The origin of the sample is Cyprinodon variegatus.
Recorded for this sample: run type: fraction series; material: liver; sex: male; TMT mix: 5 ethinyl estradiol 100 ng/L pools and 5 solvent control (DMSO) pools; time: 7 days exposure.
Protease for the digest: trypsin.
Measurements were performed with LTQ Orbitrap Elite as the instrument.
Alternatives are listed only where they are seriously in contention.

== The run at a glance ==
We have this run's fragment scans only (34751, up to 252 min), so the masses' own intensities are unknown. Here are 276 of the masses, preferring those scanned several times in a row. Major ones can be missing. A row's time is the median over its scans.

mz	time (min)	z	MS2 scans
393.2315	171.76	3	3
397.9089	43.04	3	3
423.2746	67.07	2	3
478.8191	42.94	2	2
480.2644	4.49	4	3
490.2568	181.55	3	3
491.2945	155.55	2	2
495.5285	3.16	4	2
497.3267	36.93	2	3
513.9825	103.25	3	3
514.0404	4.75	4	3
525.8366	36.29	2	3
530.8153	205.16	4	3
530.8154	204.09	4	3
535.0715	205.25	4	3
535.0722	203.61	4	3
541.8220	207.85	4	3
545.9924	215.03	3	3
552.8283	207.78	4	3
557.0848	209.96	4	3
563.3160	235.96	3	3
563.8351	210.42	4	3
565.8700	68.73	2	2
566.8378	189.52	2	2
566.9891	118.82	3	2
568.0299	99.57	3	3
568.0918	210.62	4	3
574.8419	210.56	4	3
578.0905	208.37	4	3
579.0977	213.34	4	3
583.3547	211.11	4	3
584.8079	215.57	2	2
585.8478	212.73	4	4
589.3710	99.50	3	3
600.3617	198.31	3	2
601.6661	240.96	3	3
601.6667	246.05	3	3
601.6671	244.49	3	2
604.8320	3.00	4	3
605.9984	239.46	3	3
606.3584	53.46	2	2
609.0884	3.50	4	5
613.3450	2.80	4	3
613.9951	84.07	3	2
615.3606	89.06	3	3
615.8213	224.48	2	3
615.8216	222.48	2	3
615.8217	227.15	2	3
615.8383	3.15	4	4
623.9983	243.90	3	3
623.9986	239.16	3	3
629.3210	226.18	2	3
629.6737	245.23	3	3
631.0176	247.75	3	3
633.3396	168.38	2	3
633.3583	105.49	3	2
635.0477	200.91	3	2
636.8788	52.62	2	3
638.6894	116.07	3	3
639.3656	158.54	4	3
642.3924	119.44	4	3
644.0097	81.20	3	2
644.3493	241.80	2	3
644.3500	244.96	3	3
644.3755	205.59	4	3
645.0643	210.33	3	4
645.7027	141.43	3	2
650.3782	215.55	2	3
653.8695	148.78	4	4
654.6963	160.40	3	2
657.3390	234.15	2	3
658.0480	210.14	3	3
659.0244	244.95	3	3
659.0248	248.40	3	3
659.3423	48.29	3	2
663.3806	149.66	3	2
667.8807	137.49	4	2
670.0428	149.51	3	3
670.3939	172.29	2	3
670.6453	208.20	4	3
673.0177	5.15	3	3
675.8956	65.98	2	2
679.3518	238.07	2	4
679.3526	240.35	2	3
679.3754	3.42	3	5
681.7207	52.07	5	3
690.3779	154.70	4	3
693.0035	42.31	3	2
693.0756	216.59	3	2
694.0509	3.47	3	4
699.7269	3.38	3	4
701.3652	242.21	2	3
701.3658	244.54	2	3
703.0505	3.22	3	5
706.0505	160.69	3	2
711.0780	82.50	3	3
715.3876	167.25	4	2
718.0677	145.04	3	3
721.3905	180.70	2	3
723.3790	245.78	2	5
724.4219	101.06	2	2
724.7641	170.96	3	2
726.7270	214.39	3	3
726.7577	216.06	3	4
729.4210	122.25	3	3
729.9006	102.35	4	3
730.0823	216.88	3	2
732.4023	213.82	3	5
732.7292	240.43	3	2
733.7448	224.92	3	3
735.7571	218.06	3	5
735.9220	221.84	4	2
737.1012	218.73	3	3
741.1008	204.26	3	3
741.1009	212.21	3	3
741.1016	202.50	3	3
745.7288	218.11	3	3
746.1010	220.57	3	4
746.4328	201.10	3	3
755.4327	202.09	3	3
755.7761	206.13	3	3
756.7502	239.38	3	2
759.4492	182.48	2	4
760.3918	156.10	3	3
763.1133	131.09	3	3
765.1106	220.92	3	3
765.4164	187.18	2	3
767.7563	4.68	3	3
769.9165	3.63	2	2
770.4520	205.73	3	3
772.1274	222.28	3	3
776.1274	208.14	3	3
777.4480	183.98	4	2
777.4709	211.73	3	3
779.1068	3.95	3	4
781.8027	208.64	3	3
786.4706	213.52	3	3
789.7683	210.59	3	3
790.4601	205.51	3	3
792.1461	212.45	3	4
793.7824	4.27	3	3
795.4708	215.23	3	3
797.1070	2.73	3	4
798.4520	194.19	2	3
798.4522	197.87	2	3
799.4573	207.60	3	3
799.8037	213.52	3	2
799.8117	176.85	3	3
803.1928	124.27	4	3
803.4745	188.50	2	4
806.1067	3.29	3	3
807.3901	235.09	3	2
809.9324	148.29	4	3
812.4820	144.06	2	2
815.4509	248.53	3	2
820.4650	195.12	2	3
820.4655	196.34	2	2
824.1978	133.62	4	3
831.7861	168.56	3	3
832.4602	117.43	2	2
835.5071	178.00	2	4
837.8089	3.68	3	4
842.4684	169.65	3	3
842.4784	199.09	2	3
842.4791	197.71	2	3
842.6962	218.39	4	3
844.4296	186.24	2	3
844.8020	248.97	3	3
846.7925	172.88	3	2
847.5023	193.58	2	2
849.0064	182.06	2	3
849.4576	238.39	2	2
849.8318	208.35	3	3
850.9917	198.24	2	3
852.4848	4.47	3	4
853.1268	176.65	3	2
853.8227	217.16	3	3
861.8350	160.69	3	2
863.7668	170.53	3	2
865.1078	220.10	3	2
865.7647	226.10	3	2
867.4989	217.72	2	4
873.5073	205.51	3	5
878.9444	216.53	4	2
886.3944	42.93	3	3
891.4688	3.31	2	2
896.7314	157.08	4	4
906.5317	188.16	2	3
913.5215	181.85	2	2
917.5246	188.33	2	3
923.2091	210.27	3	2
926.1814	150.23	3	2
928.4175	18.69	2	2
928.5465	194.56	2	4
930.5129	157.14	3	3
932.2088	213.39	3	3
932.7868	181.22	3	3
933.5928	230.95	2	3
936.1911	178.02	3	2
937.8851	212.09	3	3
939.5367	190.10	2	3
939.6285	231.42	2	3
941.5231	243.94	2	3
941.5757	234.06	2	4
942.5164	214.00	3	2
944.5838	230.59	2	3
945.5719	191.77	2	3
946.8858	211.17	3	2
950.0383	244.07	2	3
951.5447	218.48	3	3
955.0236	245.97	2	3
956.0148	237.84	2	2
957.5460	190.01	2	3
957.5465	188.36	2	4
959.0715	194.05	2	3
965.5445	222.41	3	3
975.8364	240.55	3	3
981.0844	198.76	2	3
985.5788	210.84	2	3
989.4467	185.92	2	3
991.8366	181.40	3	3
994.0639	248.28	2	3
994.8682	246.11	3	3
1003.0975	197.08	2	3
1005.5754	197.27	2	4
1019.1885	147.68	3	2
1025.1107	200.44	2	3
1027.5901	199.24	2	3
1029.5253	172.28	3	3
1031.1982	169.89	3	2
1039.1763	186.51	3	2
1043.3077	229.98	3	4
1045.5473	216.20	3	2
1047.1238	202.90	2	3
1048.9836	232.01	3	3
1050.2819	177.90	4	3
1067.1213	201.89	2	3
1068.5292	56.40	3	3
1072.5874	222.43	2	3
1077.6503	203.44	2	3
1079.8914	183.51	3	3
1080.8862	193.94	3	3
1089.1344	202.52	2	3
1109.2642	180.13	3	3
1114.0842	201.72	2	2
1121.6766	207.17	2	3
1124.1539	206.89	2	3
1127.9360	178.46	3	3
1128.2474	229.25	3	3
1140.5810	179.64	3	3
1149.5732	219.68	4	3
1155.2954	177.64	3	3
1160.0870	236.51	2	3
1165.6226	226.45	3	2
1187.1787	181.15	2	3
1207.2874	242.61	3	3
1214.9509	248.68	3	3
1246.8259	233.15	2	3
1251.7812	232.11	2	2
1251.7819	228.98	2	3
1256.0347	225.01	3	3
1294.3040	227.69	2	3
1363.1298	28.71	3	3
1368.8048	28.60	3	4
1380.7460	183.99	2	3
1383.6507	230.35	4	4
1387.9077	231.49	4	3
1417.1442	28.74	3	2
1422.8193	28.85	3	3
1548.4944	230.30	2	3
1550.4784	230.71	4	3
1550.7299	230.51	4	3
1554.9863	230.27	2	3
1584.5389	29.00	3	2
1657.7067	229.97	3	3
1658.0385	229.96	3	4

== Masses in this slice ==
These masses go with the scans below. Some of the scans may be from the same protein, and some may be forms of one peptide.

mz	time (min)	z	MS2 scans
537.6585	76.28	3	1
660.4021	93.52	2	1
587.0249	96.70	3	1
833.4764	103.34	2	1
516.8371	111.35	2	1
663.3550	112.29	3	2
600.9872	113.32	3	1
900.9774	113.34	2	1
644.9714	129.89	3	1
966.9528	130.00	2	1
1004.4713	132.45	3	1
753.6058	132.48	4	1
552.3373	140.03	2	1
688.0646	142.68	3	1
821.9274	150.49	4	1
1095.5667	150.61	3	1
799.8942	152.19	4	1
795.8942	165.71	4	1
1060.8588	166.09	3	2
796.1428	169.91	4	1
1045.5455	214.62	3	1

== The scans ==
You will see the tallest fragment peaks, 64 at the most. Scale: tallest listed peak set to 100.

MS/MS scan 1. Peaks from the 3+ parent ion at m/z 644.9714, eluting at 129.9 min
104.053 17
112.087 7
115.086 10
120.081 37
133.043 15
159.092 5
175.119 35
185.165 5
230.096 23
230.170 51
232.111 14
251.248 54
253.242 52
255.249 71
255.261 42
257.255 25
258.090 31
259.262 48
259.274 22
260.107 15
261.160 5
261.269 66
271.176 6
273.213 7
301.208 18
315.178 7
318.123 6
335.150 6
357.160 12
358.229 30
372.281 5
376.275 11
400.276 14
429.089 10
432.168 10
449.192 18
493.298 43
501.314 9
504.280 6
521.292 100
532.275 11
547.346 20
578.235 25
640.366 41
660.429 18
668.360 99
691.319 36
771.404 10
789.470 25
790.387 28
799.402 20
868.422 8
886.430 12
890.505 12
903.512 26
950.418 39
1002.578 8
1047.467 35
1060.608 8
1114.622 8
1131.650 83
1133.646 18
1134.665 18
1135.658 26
Assigned peaks: b3 (521.292), b4 (668.360), tag ion (230.170), a3 (493.298), a4 (640.366), y7 (950.418), imm. F (120.081), y5 (691.319), y1 (175.119), y8 (1047.467), b2 (358.229), y6 (790.387), y4 (578.235), b5 (799.402), b1 (301.208), y3 (449.192), imm. M (104.053), imm. C(cam) (133.043), b6 (886.430), internal PC[Carbamidomethyl]V (357.160), y3-NH3 (432.168), a5 (771.404), b6-H2O (868.422), imm. R-NH3 (112.087), a1 (273.213), y2-NH3 (318.123), y2 (335.150)
Proposed peptide: [TMT6plex]-AGYFMSPC[Carbamidomethyl]VLENC[Carbamidomethyl]R (0.99)

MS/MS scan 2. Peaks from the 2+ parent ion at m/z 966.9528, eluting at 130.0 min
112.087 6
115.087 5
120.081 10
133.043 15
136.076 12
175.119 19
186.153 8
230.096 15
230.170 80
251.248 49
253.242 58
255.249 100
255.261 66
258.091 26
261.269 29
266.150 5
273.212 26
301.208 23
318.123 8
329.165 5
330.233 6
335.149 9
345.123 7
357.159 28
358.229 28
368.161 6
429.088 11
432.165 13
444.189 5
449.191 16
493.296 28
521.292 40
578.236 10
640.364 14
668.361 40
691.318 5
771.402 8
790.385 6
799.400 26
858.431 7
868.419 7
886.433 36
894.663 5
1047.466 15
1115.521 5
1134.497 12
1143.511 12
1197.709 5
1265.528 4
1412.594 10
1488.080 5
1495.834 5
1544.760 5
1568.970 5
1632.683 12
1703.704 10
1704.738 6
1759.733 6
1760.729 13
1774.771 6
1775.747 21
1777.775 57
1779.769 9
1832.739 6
Same neutral mass as scan 1, in a different charge state and at about the same time. The peaks in common include scan 1's b6, y1, y2, y3, y4, y5, y6 and y8.
Assigned peaks: tag ion (230.170), b4 (668.361), b3 (521.292), b6 (886.433), internal PC[Carbamidomethyl]V (357.159), b2 (358.229), a3 (493.296), b5 (799.400), a1 (273.212), b1 (301.208), y1 (175.119), y3 (449.191), imm. C(cam) (133.043), y8 (1047.466), a4 (640.364), y3-NH3 (432.165), y9 (1134.497), b8 (1143.511), imm. Y (136.076), y13 (1632.683), imm. F (120.081), y11 (1412.594), y4 (578.236), y2 (335.149), y2-NH3 (318.123), a5 (771.402), internal SPC[Carbamidomethyl] (345.123), a6 (858.431), b6-H2O (868.419), imm. R-NH3 (112.087), internal GYF (368.161), y6 (790.385), a2 (330.233), a8 (1115.521), internal SPC[Carbamidomethyl]V (444.189), y5 (691.318), y10 (1265.528)
Proposed peptide: [TMT6plex]-AGYFMSPC[Carbamidomethyl]VLENC[Carbamidomethyl]R (0.99)

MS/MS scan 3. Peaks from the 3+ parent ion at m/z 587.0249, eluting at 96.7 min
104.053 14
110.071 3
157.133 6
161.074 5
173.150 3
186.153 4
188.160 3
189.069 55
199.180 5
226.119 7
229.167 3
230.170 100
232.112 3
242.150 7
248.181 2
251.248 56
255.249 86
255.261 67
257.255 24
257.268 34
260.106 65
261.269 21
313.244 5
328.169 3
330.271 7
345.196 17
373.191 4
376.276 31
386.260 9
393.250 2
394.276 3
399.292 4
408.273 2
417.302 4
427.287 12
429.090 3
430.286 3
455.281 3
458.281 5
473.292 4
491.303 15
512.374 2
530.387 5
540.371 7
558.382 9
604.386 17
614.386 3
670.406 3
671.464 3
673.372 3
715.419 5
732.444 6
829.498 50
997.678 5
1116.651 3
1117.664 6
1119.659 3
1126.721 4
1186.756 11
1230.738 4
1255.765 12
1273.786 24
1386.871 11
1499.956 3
Assigned peaks: tag ion (230.170), b3 (260.106), b2 (189.069), y5 (829.498), y1 (376.276), y7 (1273.786), a4 (345.196), y3 (604.386), y2 (491.303), imm. M (104.053), y8 (1386.871), y6 (1186.756), internal ISK[TMT6plex] (558.382), internal GAL (242.150), internal ISK[TMT6plex]-H2O (540.371), y4 (732.444), a2 (161.074), y4-NH3 (715.419), b4 (373.191), y2-H2O (473.292), y9 (1499.956), a3 (232.112), internal SK[TMT6plex]PQ (670.406), internal LISK[TMT6plex] (671.464)
Proposed peptide: MGALISK[TMT6plex]PQLDK[TMT6plex] (0.99)

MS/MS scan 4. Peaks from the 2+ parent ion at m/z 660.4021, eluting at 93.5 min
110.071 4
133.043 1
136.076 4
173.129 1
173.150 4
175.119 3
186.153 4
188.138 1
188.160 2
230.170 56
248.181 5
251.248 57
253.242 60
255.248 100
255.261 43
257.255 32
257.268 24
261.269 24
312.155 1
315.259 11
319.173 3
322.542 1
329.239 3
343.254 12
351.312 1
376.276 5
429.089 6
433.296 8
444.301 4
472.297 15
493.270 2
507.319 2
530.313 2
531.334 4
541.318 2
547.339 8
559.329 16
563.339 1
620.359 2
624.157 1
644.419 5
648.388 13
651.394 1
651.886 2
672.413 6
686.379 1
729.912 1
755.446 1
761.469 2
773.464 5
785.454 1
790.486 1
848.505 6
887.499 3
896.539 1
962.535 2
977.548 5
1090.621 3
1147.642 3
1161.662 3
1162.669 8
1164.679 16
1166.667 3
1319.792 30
Assigned peaks: tag ion (230.170), p (1319.792), b3 (559.329), b2 (472.297), y4 (648.388), b1 (343.254), a1 (315.259), y3 (547.339), y2 (433.296), y6 (848.505), b4 (672.413), y1 (376.276), a4 (644.419), b5 (773.464), y7 (977.548), a3 (531.334), a2 (444.301), b6 (887.499), p-NH3++ (651.886), y3-NH3 (530.313), y5 (761.469), b3-H2O (541.318), b5-H2O (755.446), p-H2O++ (651.394)
Proposed peptide: [TMT6plex]-LESITNGK[TMT6plex] (0.99)

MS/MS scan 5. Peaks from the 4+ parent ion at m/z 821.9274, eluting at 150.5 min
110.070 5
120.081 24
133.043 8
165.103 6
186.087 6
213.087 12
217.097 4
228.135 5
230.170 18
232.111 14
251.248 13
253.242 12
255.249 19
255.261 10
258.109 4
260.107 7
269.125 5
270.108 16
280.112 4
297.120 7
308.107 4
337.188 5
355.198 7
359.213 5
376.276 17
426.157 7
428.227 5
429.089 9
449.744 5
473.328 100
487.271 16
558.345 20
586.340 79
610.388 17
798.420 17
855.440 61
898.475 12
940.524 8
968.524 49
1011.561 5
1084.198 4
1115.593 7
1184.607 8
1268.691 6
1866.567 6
Assigned peaks: y2 (473.328), b4 (586.340), b7 (855.440), b8 (968.524), imm. F (120.081), a4 (558.345), tag ion (230.170), b6 (798.420), y3 (610.388), y1 (376.276), internal PDG (270.108), b3 (487.271), internal C[Carbamidomethyl]V-CO (232.111), internal PD (213.087), y5 (898.475), imm. C(cam) (133.043), a8 (940.524), internal C[Carbamidomethyl]QH (426.157), b9 (1115.593), internal C[Carbamidomethyl]V (260.107), y9 (1268.691), internal QG (186.087), y5++ (449.744), imm. H (110.070), b1 (359.213), y6 (1011.561), internal VQ (228.135), internal FC[Carbamidomethyl] (308.107), internal GAE (258.109), internal FC[Carbamidomethyl]-CO (280.112)
Proposed peptide: [TMT6plex]-EAGVPDGLFC[Carbamidomethyl]VVQGGAETGSLLC[Carbamidomethyl]QHPK[TMT6plex] (0.99)

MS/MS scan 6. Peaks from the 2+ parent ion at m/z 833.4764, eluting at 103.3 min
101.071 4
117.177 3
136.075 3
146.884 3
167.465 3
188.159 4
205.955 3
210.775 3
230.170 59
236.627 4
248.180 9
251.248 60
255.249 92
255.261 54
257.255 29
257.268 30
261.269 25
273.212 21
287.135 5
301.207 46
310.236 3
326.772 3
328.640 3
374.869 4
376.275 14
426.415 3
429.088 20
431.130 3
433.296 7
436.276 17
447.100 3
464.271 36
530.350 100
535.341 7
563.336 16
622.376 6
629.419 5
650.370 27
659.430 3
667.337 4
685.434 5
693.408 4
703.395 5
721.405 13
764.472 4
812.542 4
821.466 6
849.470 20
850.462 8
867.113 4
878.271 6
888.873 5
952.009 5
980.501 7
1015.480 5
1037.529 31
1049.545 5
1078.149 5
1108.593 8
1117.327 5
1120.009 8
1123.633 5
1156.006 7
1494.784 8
Assigned peaks: y3 (530.350), tag ion (230.170), b1 (301.207), b2 (464.271), b8 (1037.529), b4 (650.370), a1 (273.212), b6 (849.470), a2 (436.276), b3 (563.336), y1 (376.275), b5 (721.405), y2 (433.296), b7 (980.501), a3 (535.341), a6 (821.466), a4 (622.376), y4 (629.419), internal SAQ (287.135), b5-H2O (703.395), a5 (693.408), imm. Q (101.071), imm. Y (136.075)
Proposed peptide: [TMT6plex]-AYVSAQMGVPGK[TMT6plex] (0.99)

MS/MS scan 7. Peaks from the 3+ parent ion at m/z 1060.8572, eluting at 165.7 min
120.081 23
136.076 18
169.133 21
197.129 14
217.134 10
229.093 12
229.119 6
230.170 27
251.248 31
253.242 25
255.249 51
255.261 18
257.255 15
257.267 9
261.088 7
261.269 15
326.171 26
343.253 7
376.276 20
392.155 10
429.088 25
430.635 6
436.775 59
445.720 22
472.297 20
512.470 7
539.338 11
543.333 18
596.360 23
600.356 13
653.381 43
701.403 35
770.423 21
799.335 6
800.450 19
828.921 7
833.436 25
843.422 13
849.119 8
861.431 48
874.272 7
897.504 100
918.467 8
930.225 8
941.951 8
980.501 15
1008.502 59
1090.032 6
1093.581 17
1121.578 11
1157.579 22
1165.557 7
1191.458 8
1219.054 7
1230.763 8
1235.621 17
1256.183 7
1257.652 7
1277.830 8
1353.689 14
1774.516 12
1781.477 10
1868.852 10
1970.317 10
Assigned peaks: y6 (897.504), b7 (1008.502), b6 (861.431), y4 (653.381), b5 (701.403), tag ion (230.170), internal PVE (326.171), a6 (833.436), imm. F (120.081), y3 (596.360), y8 (1157.579), internal PV-CO (169.133), b2 (472.297), y1 (376.276), y5 (800.450), b3 (543.333), imm. Y (136.076), b9 (1235.621), a7 (980.501), internal PV (197.129), b4 (600.356), b6-H2O (843.422), internal NN (229.093), y2 (539.338), b8 (1121.578), internal NNY (392.155), b1 (343.253), internal EM (261.088), internal VE (229.119)
Proposed peptide: [TMT6plex]-LEAGTC[Carbamidomethyl]FINNYNNSPVEMPFGGYK[TMT6plex] (0.99)

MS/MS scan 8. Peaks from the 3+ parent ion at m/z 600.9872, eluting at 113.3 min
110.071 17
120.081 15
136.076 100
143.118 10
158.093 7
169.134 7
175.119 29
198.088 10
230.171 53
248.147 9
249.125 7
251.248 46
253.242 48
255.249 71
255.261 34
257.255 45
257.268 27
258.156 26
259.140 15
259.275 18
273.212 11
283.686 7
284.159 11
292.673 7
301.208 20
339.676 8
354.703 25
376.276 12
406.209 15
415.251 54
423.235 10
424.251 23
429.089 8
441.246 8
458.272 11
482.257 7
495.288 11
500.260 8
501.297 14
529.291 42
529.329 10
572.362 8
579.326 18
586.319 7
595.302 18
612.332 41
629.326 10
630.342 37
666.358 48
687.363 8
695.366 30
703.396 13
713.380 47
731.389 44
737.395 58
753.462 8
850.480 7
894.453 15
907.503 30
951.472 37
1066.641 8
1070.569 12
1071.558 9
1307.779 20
Assigned peaks: imm. Y (136.076), y7 (737.395), b2 (415.251), tag ion (230.171), y6 (666.358), b5-H2O (713.380), b5 (731.389), b3 (529.291), b4-H2O (612.332), b4 (630.342), b7 (951.472), y9 (907.503), y1 (175.119), y2-H2O (258.156), b1 (301.208), y5 (579.326), y2-NH3 (259.140), b6 (894.453), imm. F (120.081), y3-NH3 (406.209), a3 (501.297), a5 (703.396), y10 (1070.569), a1 (273.212), y3 (423.235), y1-NH3 (158.093), y8 (850.480), internal FT (249.125)
Proposed peptide: [TMT6plex]-ANNTTYGLASGVFTR (0.99)

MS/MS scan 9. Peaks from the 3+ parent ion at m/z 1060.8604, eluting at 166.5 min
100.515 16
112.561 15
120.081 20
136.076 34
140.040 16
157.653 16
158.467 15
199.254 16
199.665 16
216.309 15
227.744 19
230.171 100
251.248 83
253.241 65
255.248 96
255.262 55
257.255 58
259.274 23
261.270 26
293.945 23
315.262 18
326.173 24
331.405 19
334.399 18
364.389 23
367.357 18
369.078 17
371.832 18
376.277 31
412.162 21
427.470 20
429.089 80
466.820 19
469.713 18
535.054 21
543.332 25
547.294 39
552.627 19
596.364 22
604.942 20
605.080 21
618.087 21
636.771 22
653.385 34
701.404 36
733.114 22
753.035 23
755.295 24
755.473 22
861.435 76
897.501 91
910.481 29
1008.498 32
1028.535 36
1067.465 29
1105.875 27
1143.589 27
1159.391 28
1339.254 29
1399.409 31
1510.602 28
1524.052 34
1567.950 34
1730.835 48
The same precursor as scan 7. Recurring here: that scan's b3, b5, b6, b7, y1, y3, y4 and y6.
Assigned peaks: tag ion (230.171), y6 (897.501), b6 (861.435), y7 (1028.535), b5 (701.404), y4 (653.385), imm. Y (136.076), b7 (1008.498), y1 (376.277), b3 (543.332), internal PVE (326.173), y3 (596.364), imm. F (120.081), a1 (315.262)
Proposed peptide: [TMT6plex]-LEAGTC[Carbamidomethyl]FINNYNNSPVEMPFGGYK[TMT6plex] (0.90)

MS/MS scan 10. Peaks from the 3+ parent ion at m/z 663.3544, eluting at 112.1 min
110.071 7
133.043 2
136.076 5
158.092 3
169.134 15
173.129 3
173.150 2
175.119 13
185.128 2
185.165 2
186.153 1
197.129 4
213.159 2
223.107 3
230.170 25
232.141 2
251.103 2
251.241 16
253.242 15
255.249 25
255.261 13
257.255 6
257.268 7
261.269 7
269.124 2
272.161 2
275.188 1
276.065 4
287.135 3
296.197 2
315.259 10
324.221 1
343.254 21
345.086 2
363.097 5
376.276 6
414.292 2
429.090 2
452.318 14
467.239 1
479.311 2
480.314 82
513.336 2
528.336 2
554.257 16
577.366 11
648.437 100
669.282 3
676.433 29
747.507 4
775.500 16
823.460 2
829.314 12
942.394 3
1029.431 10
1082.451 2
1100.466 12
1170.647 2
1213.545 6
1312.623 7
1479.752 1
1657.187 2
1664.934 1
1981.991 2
Assigned peaks: a4 (648.437), b2 (480.314), b4 (676.433), tag ion (230.170), b1 (343.254), y4 (554.257), b5 (775.500), internal PV-CO (169.134), a2 (452.318), y1 (175.119), y6 (829.314), y9 (1100.466), b3 (577.366), a1 (315.259), y8 (1029.431), y11 (1312.623), imm. H (110.071), y10 (1213.545), internal C[Carbamidomethyl]DS (363.097), imm. Y (136.076), internal C[Carbamidomethyl]D (276.065), a5 (747.507), internal PV (197.129), y7 (942.394), y1-NH3 (158.092), internal SY-CO (223.107), y2-NH3 (287.135), y5 (669.282), internal VL (213.159), internal PVV (296.197), imm. C(cam) (133.043), internal LAS (272.161), internal VL-CO (185.165), internal SY (251.103), internal C[Carbamidomethyl]DS-H2O (345.086), internal LA (185.128), y9-H2O (1082.451)
Proposed peptide: [TMT6plex]-IHPVVLASIC[Carbamidomethyl]DSYER (0.99)

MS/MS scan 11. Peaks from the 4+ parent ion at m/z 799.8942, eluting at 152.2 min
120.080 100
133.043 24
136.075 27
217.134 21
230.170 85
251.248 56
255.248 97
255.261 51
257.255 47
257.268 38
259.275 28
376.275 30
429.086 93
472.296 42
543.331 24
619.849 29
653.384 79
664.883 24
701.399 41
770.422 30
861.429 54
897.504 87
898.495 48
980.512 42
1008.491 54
Relative to scan 9, this peptide measures about 15.99 Da heavier. Shared peaks include scan 9's b3, b5, b6, b7, y1, y4 and y6.
Assigned peaks: imm. F (120.080), y6 (897.504), tag ion (230.170), y4 (653.384), b6 (861.429), b7 (1008.491), b2 (472.296), b5 (701.399), y1 (376.275), imm. Y (136.075), b3 (543.331), imm. C(cam) (133.043)
Proposed peptide: [TMT6plex]-LEAGTC[Carbamidomethyl]FINNYNNSPVEM[Oxidation]PFGGYK[TMT6plex] (0.90)

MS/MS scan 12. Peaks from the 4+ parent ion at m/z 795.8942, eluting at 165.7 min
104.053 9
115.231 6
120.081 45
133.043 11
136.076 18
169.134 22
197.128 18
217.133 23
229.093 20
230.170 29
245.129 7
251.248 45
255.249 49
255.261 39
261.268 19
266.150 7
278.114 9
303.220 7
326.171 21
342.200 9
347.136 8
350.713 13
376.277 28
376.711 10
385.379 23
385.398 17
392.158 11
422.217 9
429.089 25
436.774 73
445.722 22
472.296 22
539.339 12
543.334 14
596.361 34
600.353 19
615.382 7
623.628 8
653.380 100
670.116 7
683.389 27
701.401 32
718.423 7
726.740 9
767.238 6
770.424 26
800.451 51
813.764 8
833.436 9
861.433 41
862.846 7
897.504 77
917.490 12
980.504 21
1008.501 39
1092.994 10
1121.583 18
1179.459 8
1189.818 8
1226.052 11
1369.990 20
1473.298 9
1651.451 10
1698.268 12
The same neutral mass as scan 7, at another charge and at about the same time. Recurring here: that scan's b7, b8, y1, y2, y3, y4, y5 and y6.
Assigned peaks: y4 (653.380), y6 (897.504), y5 (800.451), imm. F (120.081), b6 (861.433), b7 (1008.501), y3 (596.361), b5 (701.401), tag ion (230.170), y1 (376.277), b5-H2O (683.389), internal PF-CO (217.133), b2 (472.296), internal PV-CO (169.134), internal PVE (326.171), a7 (980.504), internal NN (229.093), b4 (600.353), internal PV (197.128), b8 (1121.583), imm. Y (136.076), b3 (543.334), y2 (539.339), imm. C(cam) (133.043), internal NNY (392.158), imm. M (104.053), a6 (833.436), internal NY (278.114), internal PF (245.129)
Proposed peptide: [TMT6plex]-LEAGTC[Carbamidomethyl]FINNYNNSPVEMPFGGYK[TMT6plex] (0.99)

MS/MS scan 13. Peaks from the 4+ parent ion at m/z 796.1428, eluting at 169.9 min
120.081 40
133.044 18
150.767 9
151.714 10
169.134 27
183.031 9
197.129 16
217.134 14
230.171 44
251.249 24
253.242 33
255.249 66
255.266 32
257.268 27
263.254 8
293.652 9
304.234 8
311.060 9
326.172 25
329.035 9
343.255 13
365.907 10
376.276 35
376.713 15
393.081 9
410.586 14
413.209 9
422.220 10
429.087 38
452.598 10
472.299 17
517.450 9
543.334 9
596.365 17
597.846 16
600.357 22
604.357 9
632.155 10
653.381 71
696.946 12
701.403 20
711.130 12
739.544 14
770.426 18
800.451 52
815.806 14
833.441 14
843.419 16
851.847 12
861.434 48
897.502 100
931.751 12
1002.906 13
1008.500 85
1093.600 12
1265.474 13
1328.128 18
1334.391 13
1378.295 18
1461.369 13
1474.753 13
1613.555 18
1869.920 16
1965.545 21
Assigned peaks: y6 (897.502), b7 (1008.500), y4 (653.381), y5 (800.451), b6 (861.434), tag ion (230.171), imm. F (120.081), y1 (376.276), internal PVE (326.172), b4 (600.357), b5 (701.403), imm. C(cam) (133.044), y3 (596.365), b2 (472.299), b6-H2O (843.419), a6 (833.441), b1 (343.255), b3 (543.334)
Proposed peptide: [TMT6plex]-LEAGTC[Carbamidomethyl]FIN[Deamidated]NYNNSPVEMPFGGYK[TMT6plex] (0.20) or [TMT6plex]-LEAGTC[Carbamidomethyl]FINNYN[Deamidated]NSPVEMPFGGYK[TMT6plex] (0.20) or [TMT6plex]-LEAGTC[Carbamidomethyl]FINN[Deamidated]YNNSPVEMPFGGYK[TMT6plex] (0.20) or [TMT6plex]-LEAGTC[Carbamidomethyl]FINNYNN[Deamidated]SPVEMPFGGYK[TMT6plex] (0.20)

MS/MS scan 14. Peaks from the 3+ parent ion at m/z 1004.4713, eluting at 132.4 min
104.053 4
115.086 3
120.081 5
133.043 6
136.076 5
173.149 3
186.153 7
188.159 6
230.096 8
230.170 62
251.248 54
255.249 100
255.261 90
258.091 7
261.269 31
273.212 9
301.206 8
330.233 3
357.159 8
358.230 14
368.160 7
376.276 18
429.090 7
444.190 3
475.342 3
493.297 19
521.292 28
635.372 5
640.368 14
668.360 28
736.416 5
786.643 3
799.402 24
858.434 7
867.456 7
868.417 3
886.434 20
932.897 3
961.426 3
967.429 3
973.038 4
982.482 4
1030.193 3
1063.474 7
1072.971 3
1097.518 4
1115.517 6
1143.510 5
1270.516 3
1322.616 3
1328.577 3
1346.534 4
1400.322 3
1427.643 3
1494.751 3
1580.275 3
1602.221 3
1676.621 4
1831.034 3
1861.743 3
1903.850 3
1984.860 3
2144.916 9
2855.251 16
Compared with scan 1, this peptide measures about 1078.50 Da heavier. The peaks in common include scan 1's b1, b2, b3, b4, b5 and b6.
Assigned peaks: tag ion (230.170), b4 (668.360), b3 (521.292), b5 (799.402), b6 (886.434), a3 (493.297), y1 (376.276), b2 (358.230), a4 (640.368), a1 (273.212), b16 (2144.916), b1 (301.206), internal PC[Carbamidomethyl]V (357.159), y15++ (1063.474), a6 (858.434), y5 (867.456), internal GYF (368.160), imm. C(cam) (133.043), a8 (1115.517), imm. F (120.081), imm. Y (136.076), y4 (736.416), y3 (635.372), b8 (1143.510), y7 (1097.518), y6 (982.482), imm. M (104.053), internal SPC[Carbamidomethyl]V (444.190), b6-H2O (868.417), y2 (475.342), b16++ (1072.971), a2 (330.233)
Proposed peptide: [TMT6plex]-AGYFMSPC[Carbamidomethyl]VLENC[Carbamidomethyl]RDDMTC[Carbamidomethyl]VK[TMT6plex] (0.99)

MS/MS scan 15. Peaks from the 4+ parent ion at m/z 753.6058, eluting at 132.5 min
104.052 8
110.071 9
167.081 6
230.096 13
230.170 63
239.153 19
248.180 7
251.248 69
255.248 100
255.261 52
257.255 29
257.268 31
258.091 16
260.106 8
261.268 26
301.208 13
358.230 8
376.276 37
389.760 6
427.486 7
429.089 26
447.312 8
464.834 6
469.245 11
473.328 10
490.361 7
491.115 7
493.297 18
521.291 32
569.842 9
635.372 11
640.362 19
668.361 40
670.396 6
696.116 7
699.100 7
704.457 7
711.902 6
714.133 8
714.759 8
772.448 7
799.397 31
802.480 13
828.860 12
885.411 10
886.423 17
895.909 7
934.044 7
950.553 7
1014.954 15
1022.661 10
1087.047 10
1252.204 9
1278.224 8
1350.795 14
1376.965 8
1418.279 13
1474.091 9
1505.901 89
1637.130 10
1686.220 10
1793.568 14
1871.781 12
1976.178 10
Same neutral mass as scan 14, in a different charge state and at about the same time. Recurring here: that scan's b1, b2, b3, b4, b5, b6, y1 and y3.
Assigned peaks: tag ion (230.170), b4 (668.361), y1 (376.276), b3 (521.291), b5 (799.397), a4 (640.362), a3 (493.297), b6 (886.423), y14++ (1014.954), b1 (301.208), y11++ (828.860), y3 (635.372), y12++ (885.411), imm. M (104.052), b2 (358.230)
Proposed peptide: [TMT6plex]-AGYFMSPC[Carbamidomethyl]VLENC[Carbamidomethyl]RDDMTC[Carbamidomethyl]VK[TMT6plex] (0.99)

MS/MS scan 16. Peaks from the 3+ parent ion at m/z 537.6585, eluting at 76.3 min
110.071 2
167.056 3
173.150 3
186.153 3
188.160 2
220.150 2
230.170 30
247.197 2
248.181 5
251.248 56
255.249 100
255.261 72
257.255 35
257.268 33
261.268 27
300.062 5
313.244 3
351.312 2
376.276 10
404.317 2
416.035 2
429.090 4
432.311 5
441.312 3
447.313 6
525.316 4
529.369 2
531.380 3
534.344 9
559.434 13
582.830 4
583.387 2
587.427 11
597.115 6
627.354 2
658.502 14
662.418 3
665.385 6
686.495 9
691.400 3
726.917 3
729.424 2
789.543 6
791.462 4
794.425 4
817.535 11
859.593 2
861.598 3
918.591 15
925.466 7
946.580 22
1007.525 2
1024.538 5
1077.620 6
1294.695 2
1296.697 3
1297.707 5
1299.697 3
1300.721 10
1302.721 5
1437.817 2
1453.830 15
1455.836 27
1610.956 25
Assigned peaks: tag ion (230.170), p (1610.956), b4 (946.580), a2 (658.502), a1 (559.434), b3 (817.535), b1 (587.427), y1 (376.276), b2 (686.495), y3 (534.344), y6 (925.466), y2 (447.313), y4 (665.385), b5 (1077.620), a3 (789.543), y7 (1024.538), y5 (794.425), b6++ (582.830)
Proposed peptide: [TMT6plex]-K[TMT6plex]VMEMSAK[TMT6plex] (0.99)

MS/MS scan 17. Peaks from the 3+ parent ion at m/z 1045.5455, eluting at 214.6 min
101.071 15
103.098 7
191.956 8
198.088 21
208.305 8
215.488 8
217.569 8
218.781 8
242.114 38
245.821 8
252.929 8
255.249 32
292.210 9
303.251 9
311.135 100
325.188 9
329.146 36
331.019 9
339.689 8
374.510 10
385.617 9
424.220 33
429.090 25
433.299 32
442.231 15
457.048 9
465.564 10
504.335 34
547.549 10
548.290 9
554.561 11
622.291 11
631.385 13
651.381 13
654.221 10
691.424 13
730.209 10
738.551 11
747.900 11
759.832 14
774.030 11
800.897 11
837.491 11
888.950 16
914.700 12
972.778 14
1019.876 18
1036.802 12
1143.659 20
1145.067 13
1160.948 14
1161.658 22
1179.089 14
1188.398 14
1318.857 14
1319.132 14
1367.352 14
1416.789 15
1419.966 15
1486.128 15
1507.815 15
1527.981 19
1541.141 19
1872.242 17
Assigned peaks: b3-H2O (311.135), b2 (242.114), b3 (329.146), y3 (504.335), b4-H2O (424.220), y2 (433.299), y8 (1161.658), imm. Q (101.071), b4 (442.231), y5 (837.491), internal PLN (325.188)
Proposed peptide: [Acetyl]-AQSILDTASGASTGTLQVTEPLNFWAGK[TMT6plex] (0.90)

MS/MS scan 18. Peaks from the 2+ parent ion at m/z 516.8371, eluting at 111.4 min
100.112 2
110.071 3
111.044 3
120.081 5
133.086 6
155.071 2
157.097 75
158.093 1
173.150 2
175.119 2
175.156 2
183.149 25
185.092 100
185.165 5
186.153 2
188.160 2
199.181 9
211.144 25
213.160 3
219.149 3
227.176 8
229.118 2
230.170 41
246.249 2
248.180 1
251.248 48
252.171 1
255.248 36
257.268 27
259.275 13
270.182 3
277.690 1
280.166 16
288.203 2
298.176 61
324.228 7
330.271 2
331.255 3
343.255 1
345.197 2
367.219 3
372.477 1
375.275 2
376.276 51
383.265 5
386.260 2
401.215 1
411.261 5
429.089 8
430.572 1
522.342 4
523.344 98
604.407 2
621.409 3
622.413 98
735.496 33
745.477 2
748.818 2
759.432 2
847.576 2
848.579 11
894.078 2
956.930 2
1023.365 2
Assigned peaks: b2 (185.092), y2 (523.344), y3 (622.413), a2 (157.097), b3 (298.176), y1 (376.276), tag ion (230.170), y4 (735.496), internal PL (211.144), internal PL-CO (183.149), b3-H2O (280.166), y5 (848.579), internal LI-CO (199.181), internal LI (227.176), internal PLI (324.228), b4 (411.261), a4 (383.265), internal IV-CO (185.165), imm. F (120.081), internal IV (213.160), a3 (270.182)
Proposed peptide: SPLIVFK[TMT6plex] (0.95)

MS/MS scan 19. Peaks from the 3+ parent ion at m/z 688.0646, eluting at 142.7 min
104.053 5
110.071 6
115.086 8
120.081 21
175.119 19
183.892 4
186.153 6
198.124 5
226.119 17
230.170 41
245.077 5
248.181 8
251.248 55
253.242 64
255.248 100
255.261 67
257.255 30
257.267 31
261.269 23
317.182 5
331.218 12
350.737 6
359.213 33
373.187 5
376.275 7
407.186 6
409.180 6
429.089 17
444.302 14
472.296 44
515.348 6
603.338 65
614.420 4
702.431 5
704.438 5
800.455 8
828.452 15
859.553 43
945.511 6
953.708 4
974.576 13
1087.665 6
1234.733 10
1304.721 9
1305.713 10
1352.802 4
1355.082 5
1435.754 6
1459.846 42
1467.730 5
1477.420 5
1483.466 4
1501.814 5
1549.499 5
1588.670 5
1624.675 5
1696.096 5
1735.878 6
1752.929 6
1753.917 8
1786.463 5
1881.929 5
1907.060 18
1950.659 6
Assigned peaks: b3 (603.338), b2 (472.296), y5 (859.553), y10 (1459.846), tag ion (230.170), b1 (359.213), imm. F (120.081), y1 (175.119), b5 (828.452), a2 (444.302), y6 (974.576), a1 (331.218), y8 (1234.733), a5 (800.455), y7 (1087.665), y2-NH3 (515.348), internal PQF (373.187), imm. M (104.053), y3-NH3 (614.420)
Proposed peptide: [TMT6plex]-EIMPQFLDEVVK[TMT6plex]R (0.99)

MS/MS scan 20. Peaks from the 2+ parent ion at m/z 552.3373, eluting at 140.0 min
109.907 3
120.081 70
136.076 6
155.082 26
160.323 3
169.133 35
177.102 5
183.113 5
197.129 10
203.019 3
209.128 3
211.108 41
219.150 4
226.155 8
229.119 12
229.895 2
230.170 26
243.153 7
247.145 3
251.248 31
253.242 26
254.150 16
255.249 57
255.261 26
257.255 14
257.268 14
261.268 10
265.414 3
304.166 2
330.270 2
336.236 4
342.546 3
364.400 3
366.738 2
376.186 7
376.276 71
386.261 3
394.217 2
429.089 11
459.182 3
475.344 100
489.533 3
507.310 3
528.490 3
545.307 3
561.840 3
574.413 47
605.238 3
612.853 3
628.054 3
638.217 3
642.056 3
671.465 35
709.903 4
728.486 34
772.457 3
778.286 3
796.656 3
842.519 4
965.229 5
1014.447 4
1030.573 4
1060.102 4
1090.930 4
Assigned peaks: y2 (475.344), y1 (376.276), imm. F (120.081), y3 (574.413), b2-H2O (211.108), internal PV-CO (169.133), y4 (671.465), y5 (728.486), internal GP (155.082), tag ion (230.170), internal GPV (254.150), b2 (229.119), internal PV (197.129), b3 (376.186), y4++ (336.236), internal VF-CO (219.150), internal VF (247.145), internal VFG (304.166)
Proposed peptide: [Acetyl]-SVFGPVVK[TMT6plex] (0.99)

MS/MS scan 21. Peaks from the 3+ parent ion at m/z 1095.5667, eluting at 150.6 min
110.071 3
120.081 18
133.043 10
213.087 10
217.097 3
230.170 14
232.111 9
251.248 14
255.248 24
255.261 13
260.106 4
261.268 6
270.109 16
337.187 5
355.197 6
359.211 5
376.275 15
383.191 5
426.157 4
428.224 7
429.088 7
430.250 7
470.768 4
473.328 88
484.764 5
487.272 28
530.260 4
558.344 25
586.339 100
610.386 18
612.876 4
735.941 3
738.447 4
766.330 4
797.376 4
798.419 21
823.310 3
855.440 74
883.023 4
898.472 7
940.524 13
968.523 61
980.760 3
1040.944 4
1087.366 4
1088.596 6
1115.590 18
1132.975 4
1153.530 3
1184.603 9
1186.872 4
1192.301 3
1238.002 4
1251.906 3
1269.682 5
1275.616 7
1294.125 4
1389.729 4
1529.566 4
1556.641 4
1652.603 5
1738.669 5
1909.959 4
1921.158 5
The same neutral mass as scan 5, at another charge and at about the same time. Shared peaks include that scan's b6, b7, b8, b9, y1, y2, y3 and y5.
Assigned peaks: b4 (586.339), y2 (473.328), b7 (855.440), b8 (968.523), b3 (487.272), a4 (558.344), b6 (798.419), imm. F (120.081), b9 (1115.590), y3 (610.386), internal PDG (270.109), y1 (376.275), tag ion (230.170), a8 (940.524), imm. C(cam) (133.043), internal PD (213.087), internal C[Carbamidomethyl]V-CO (232.111), y5 (898.472), b2 (430.250), b10 (1275.616), internal PDGL (383.191), b1 (359.211), internal PDGLF (530.260), internal C[Carbamidomethyl]QH (426.157), y4 (738.447), internal C[Carbamidomethyl]V (260.106), imm. H (110.071)
Proposed peptide: [TMT6plex]-EAGVPDGLFC[Carbamidomethyl]VVQGGAETGSLLC[Carbamidomethyl]QHPK[TMT6plex] (0.99)

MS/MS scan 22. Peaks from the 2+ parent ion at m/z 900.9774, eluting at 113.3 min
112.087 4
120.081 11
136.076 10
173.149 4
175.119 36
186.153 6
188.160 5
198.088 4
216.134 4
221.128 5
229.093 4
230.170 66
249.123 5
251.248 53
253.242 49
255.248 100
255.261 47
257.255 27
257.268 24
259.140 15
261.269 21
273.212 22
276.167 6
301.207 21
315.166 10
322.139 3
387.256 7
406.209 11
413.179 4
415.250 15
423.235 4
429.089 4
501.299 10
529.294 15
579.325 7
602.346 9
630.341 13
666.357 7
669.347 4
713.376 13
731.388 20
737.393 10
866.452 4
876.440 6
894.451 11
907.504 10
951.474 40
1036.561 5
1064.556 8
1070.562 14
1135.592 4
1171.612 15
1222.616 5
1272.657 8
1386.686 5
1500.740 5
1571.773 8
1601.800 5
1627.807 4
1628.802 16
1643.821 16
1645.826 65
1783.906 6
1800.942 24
The same neutral mass as scan 8, at another charge and at about the same time. Recurring here: scan 8's b7, y1, y3, y5, y6, y7, y9 and y10.
Assigned peaks: tag ion (230.170), b7 (951.474), y1 (175.119), p (1800.942), a1 (273.212), b1 (301.207), b5 (731.388), b2 (415.250), y11 (1171.612), y2-NH3 (259.140), b3 (529.294), y10 (1070.562), b5-H2O (713.376), b4 (630.341), b6 (894.451), y3-NH3 (406.209), imm. F (120.081), y9 (907.504), a3 (501.299), imm. Y (136.076), internal ASGV (315.166), y7 (737.393), a4 (602.346), y12 (1272.657), b8 (1064.556), y5 (579.325), y6 (666.357), a2 (387.256), b6-H2O (876.440), y2 (276.167), a8 (1036.561), y14 (1500.740), b10 (1222.616), b9 (1135.592), imm. R-NH3 (112.087), y3 (423.235), a6 (866.452), internal TYG (322.139)
Proposed peptide: [TMT6plex]-ANNTTYGLASGVFTR (0.99)

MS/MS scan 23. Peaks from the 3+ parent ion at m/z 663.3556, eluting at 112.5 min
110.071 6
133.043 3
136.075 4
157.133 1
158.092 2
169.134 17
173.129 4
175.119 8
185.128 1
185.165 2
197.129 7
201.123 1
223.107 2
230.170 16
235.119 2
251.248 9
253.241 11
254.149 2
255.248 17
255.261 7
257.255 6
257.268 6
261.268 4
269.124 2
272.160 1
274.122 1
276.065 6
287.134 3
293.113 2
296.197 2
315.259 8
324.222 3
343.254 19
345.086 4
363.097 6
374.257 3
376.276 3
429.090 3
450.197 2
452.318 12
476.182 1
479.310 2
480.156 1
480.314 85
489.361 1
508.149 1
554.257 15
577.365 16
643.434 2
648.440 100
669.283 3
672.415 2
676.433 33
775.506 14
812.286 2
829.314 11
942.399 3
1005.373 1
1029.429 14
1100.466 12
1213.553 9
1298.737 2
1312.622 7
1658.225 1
Same precursor as scan 10 and at about the same time. The peaks in common include scan 10's y4, y5, y6, y7, y8, y9, y10 and y11.
Assigned peaks: a4 (648.440), b2 (480.314), b4 (676.433), b1 (343.254), internal PV-CO (169.134), b3 (577.365), tag ion (230.170), y4 (554.257), b5 (775.506), y8 (1029.429), a2 (452.318), y9 (1100.466), y6 (829.314), y10 (1213.553), a1 (315.259), y1 (175.119), y11 (1312.622), internal PV (197.129), imm. H (110.071), internal C[Carbamidomethyl]DS (363.097), internal C[Carbamidomethyl]D (276.065), imm. Y (136.075), internal SI-CO (173.129), internal C[Carbamidomethyl]DS-H2O (345.086), y2-NH3 (287.134), y5 (669.283), y7 (942.399), imm. C(cam) (133.043), internal PVV (296.197), y1-NH3 (158.092), internal YE (293.113), y3-NH3 (450.197), internal LAS-H2O (254.149), y6-NH3 (812.286), internal HP (235.119), internal LAS (272.160), internal SIC[Carbamidomethyl]D (476.182), internal LA-CO (157.133), internal SI (201.123), internal LA (185.128), internal IC[Carbamidomethyl] (274.122)
Proposed peptide: [TMT6plex]-IHPVVLASIC[Carbamidomethyl]DSYER (0.99)

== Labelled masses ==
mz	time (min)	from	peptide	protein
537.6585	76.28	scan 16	[TMT6plex]-K[TMT6plex]VMEMSAK[TMT6plex]	Aldehyde dehydrogenase 9 family, member A1a, tandem duplicate 2 (A0A3Q2CWT6)
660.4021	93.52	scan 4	[TMT6plex]-LESITNGK[TMT6plex]	Aldehyde dehydrogenase 9 family, member A1a, tandem duplicate 2 (A0A3Q2CWT6)
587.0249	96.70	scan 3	MGALISK[TMT6plex]PQLDK[TMT6plex]	Aldehyde dehydrogenase 9 family, member A1a, tandem duplicate 2 (A0A3Q2CWT6)
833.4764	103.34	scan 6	[TMT6plex]-AYVSAQMGVPGK[TMT6plex]	EIF3F
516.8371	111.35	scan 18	SPLIVFK[TMT6plex]	Aldehyde dehydrogenase 9 family, member A1a, tandem duplicate 2 (A0A3Q2CWT6)
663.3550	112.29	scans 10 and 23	[TMT6plex]-IHPVVLASIC[Carbamidomethyl]DSYER	EIF3F
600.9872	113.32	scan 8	[TMT6plex]-ANNTTYGLASGVFTR	Aldehyde dehydrogenase 9 family, member A1a, tandem duplicate 2 (A0A3Q2CWT6)
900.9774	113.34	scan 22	[TMT6plex]-ANNTTYGLASGVFTR	Aldehyde dehydrogenase 9 family, member A1a, tandem duplicate 2 (A0A3Q2CWT6)
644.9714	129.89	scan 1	[TMT6plex]-AGYFMSPC[Carbamidomethyl]VLENC[Carbamidomethyl]R	Aldehyde dehydrogenase 9 family, member A1a, tandem duplicate 2 (A0A3Q2CWT6)
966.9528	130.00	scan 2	[TMT6plex]-AGYFMSPC[Carbamidomethyl]VLENC[Carbamidomethyl]R	Aldehyde dehydrogenase 9 family, member A1a, tandem duplicate 2 (A0A3Q2CWT6)
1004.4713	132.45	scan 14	[TMT6plex]-AGYFMSPC[Carbamidomethyl]VLENC[Carbamidomethyl]RDDMTC[Carbamidomethyl]VK[TMT6plex]	Aldehyde dehydrogenase 9 family, member A1a, tandem duplicate 2 (A0A3Q2CWT6)
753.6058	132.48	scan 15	[TMT6plex]-AGYFMSPC[Carbamidomethyl]VLENC[Carbamidomethyl]RDDMTC[Carbamidomethyl]VK[TMT6plex]	Aldehyde dehydrogenase 9 family, member A1a, tandem duplicate 2 (A0A3Q2CWT6)
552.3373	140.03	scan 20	[Acetyl]-SVFGPVVK[TMT6plex]	EIF3F
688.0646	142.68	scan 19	[TMT6plex]-EIMPQFLDEVVK[TMT6plex]R	Aldehyde dehydrogenase 9 family, member A1a, tandem duplicate 2 (A0A3Q2CWT6)
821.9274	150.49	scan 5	[TMT6plex]-EAGVPDGLFC[Carbamidomethyl]VVQGGAETGSLLC[Carbamidomethyl]QHPK[TMT6plex]	Aldehyde dehydrogenase 9 family, member A1a, tandem duplicate 2 (A0A3Q2CWT6)
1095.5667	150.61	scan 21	[TMT6plex]-EAGVPDGLFC[Carbamidomethyl]VVQGGAETGSLLC[Carbamidomethyl]QHPK[TMT6plex]	Aldehyde dehydrogenase 9 family, member A1a, tandem duplicate 2 (A0A3Q2CWT6)
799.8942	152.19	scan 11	[TMT6plex]-LEAGTC[Carbamidomethyl]FINNYNNSPVEM[Oxidation]PFGGYK[TMT6plex]	Aldehyde dehydrogenase 9 family, member A1a, tandem duplicate 2 (A0A3Q2CWT6)
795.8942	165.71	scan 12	[TMT6plex]-LEAGTC[Carbamidomethyl]FINNYNNSPVEMPFGGYK[TMT6plex]	Aldehyde dehydrogenase 9 family, member A1a, tandem duplicate 2 (A0A3Q2CWT6)
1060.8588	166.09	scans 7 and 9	[TMT6plex]-LEAGTC[Carbamidomethyl]FINNYNNSPVEMPFGGYK[TMT6plex]	Aldehyde dehydrogenase 9 family, member A1a, tandem duplicate 2 (A0A3Q2CWT6)
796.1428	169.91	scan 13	[TMT6plex]-LEAGTC[Carbamidomethyl]FIN[Deamidated]NYNNSPVEMPFGGYK[TMT6plex] (only a guess)	Aldehyde dehydrogenase 9 family, member A1a, tandem duplicate 2 (A0A3Q2CWT6), if the peptide is right
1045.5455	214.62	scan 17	[Acetyl]-AQSILDTASGASTGTLQVTEPLNFWAGK[TMT6plex]	Aldehyde dehydrogenase 9 family, member A1a, tandem duplicate 2 (A0A3Q2CWT6)

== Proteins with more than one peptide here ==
- Scans 1, 2, 3, 4, 5, 7, 8, 9, 11, 12, 14, 15, 16, 17, 18, 19, 21 and 22: 11 peptides of Aldehyde dehydrogenase 9 family, member A1a, tandem duplicate 2 (A0A3Q2CWT6). These scans cover residues 2-29, 105-112, 209-235, 250-257, 270-276, 310-322, 338-349, 380-400, 423-437 and 449-472 of its 505 residues. Scan 13 may belong here too.
- Scans 6, 10, 20 and 23: 3 peptides of Eukaryotic translation initiation factor 3 subunit F (EIF3F, A0A3Q2CT73). These scans cover residues 2-24 and 131-142 of its 273 residues.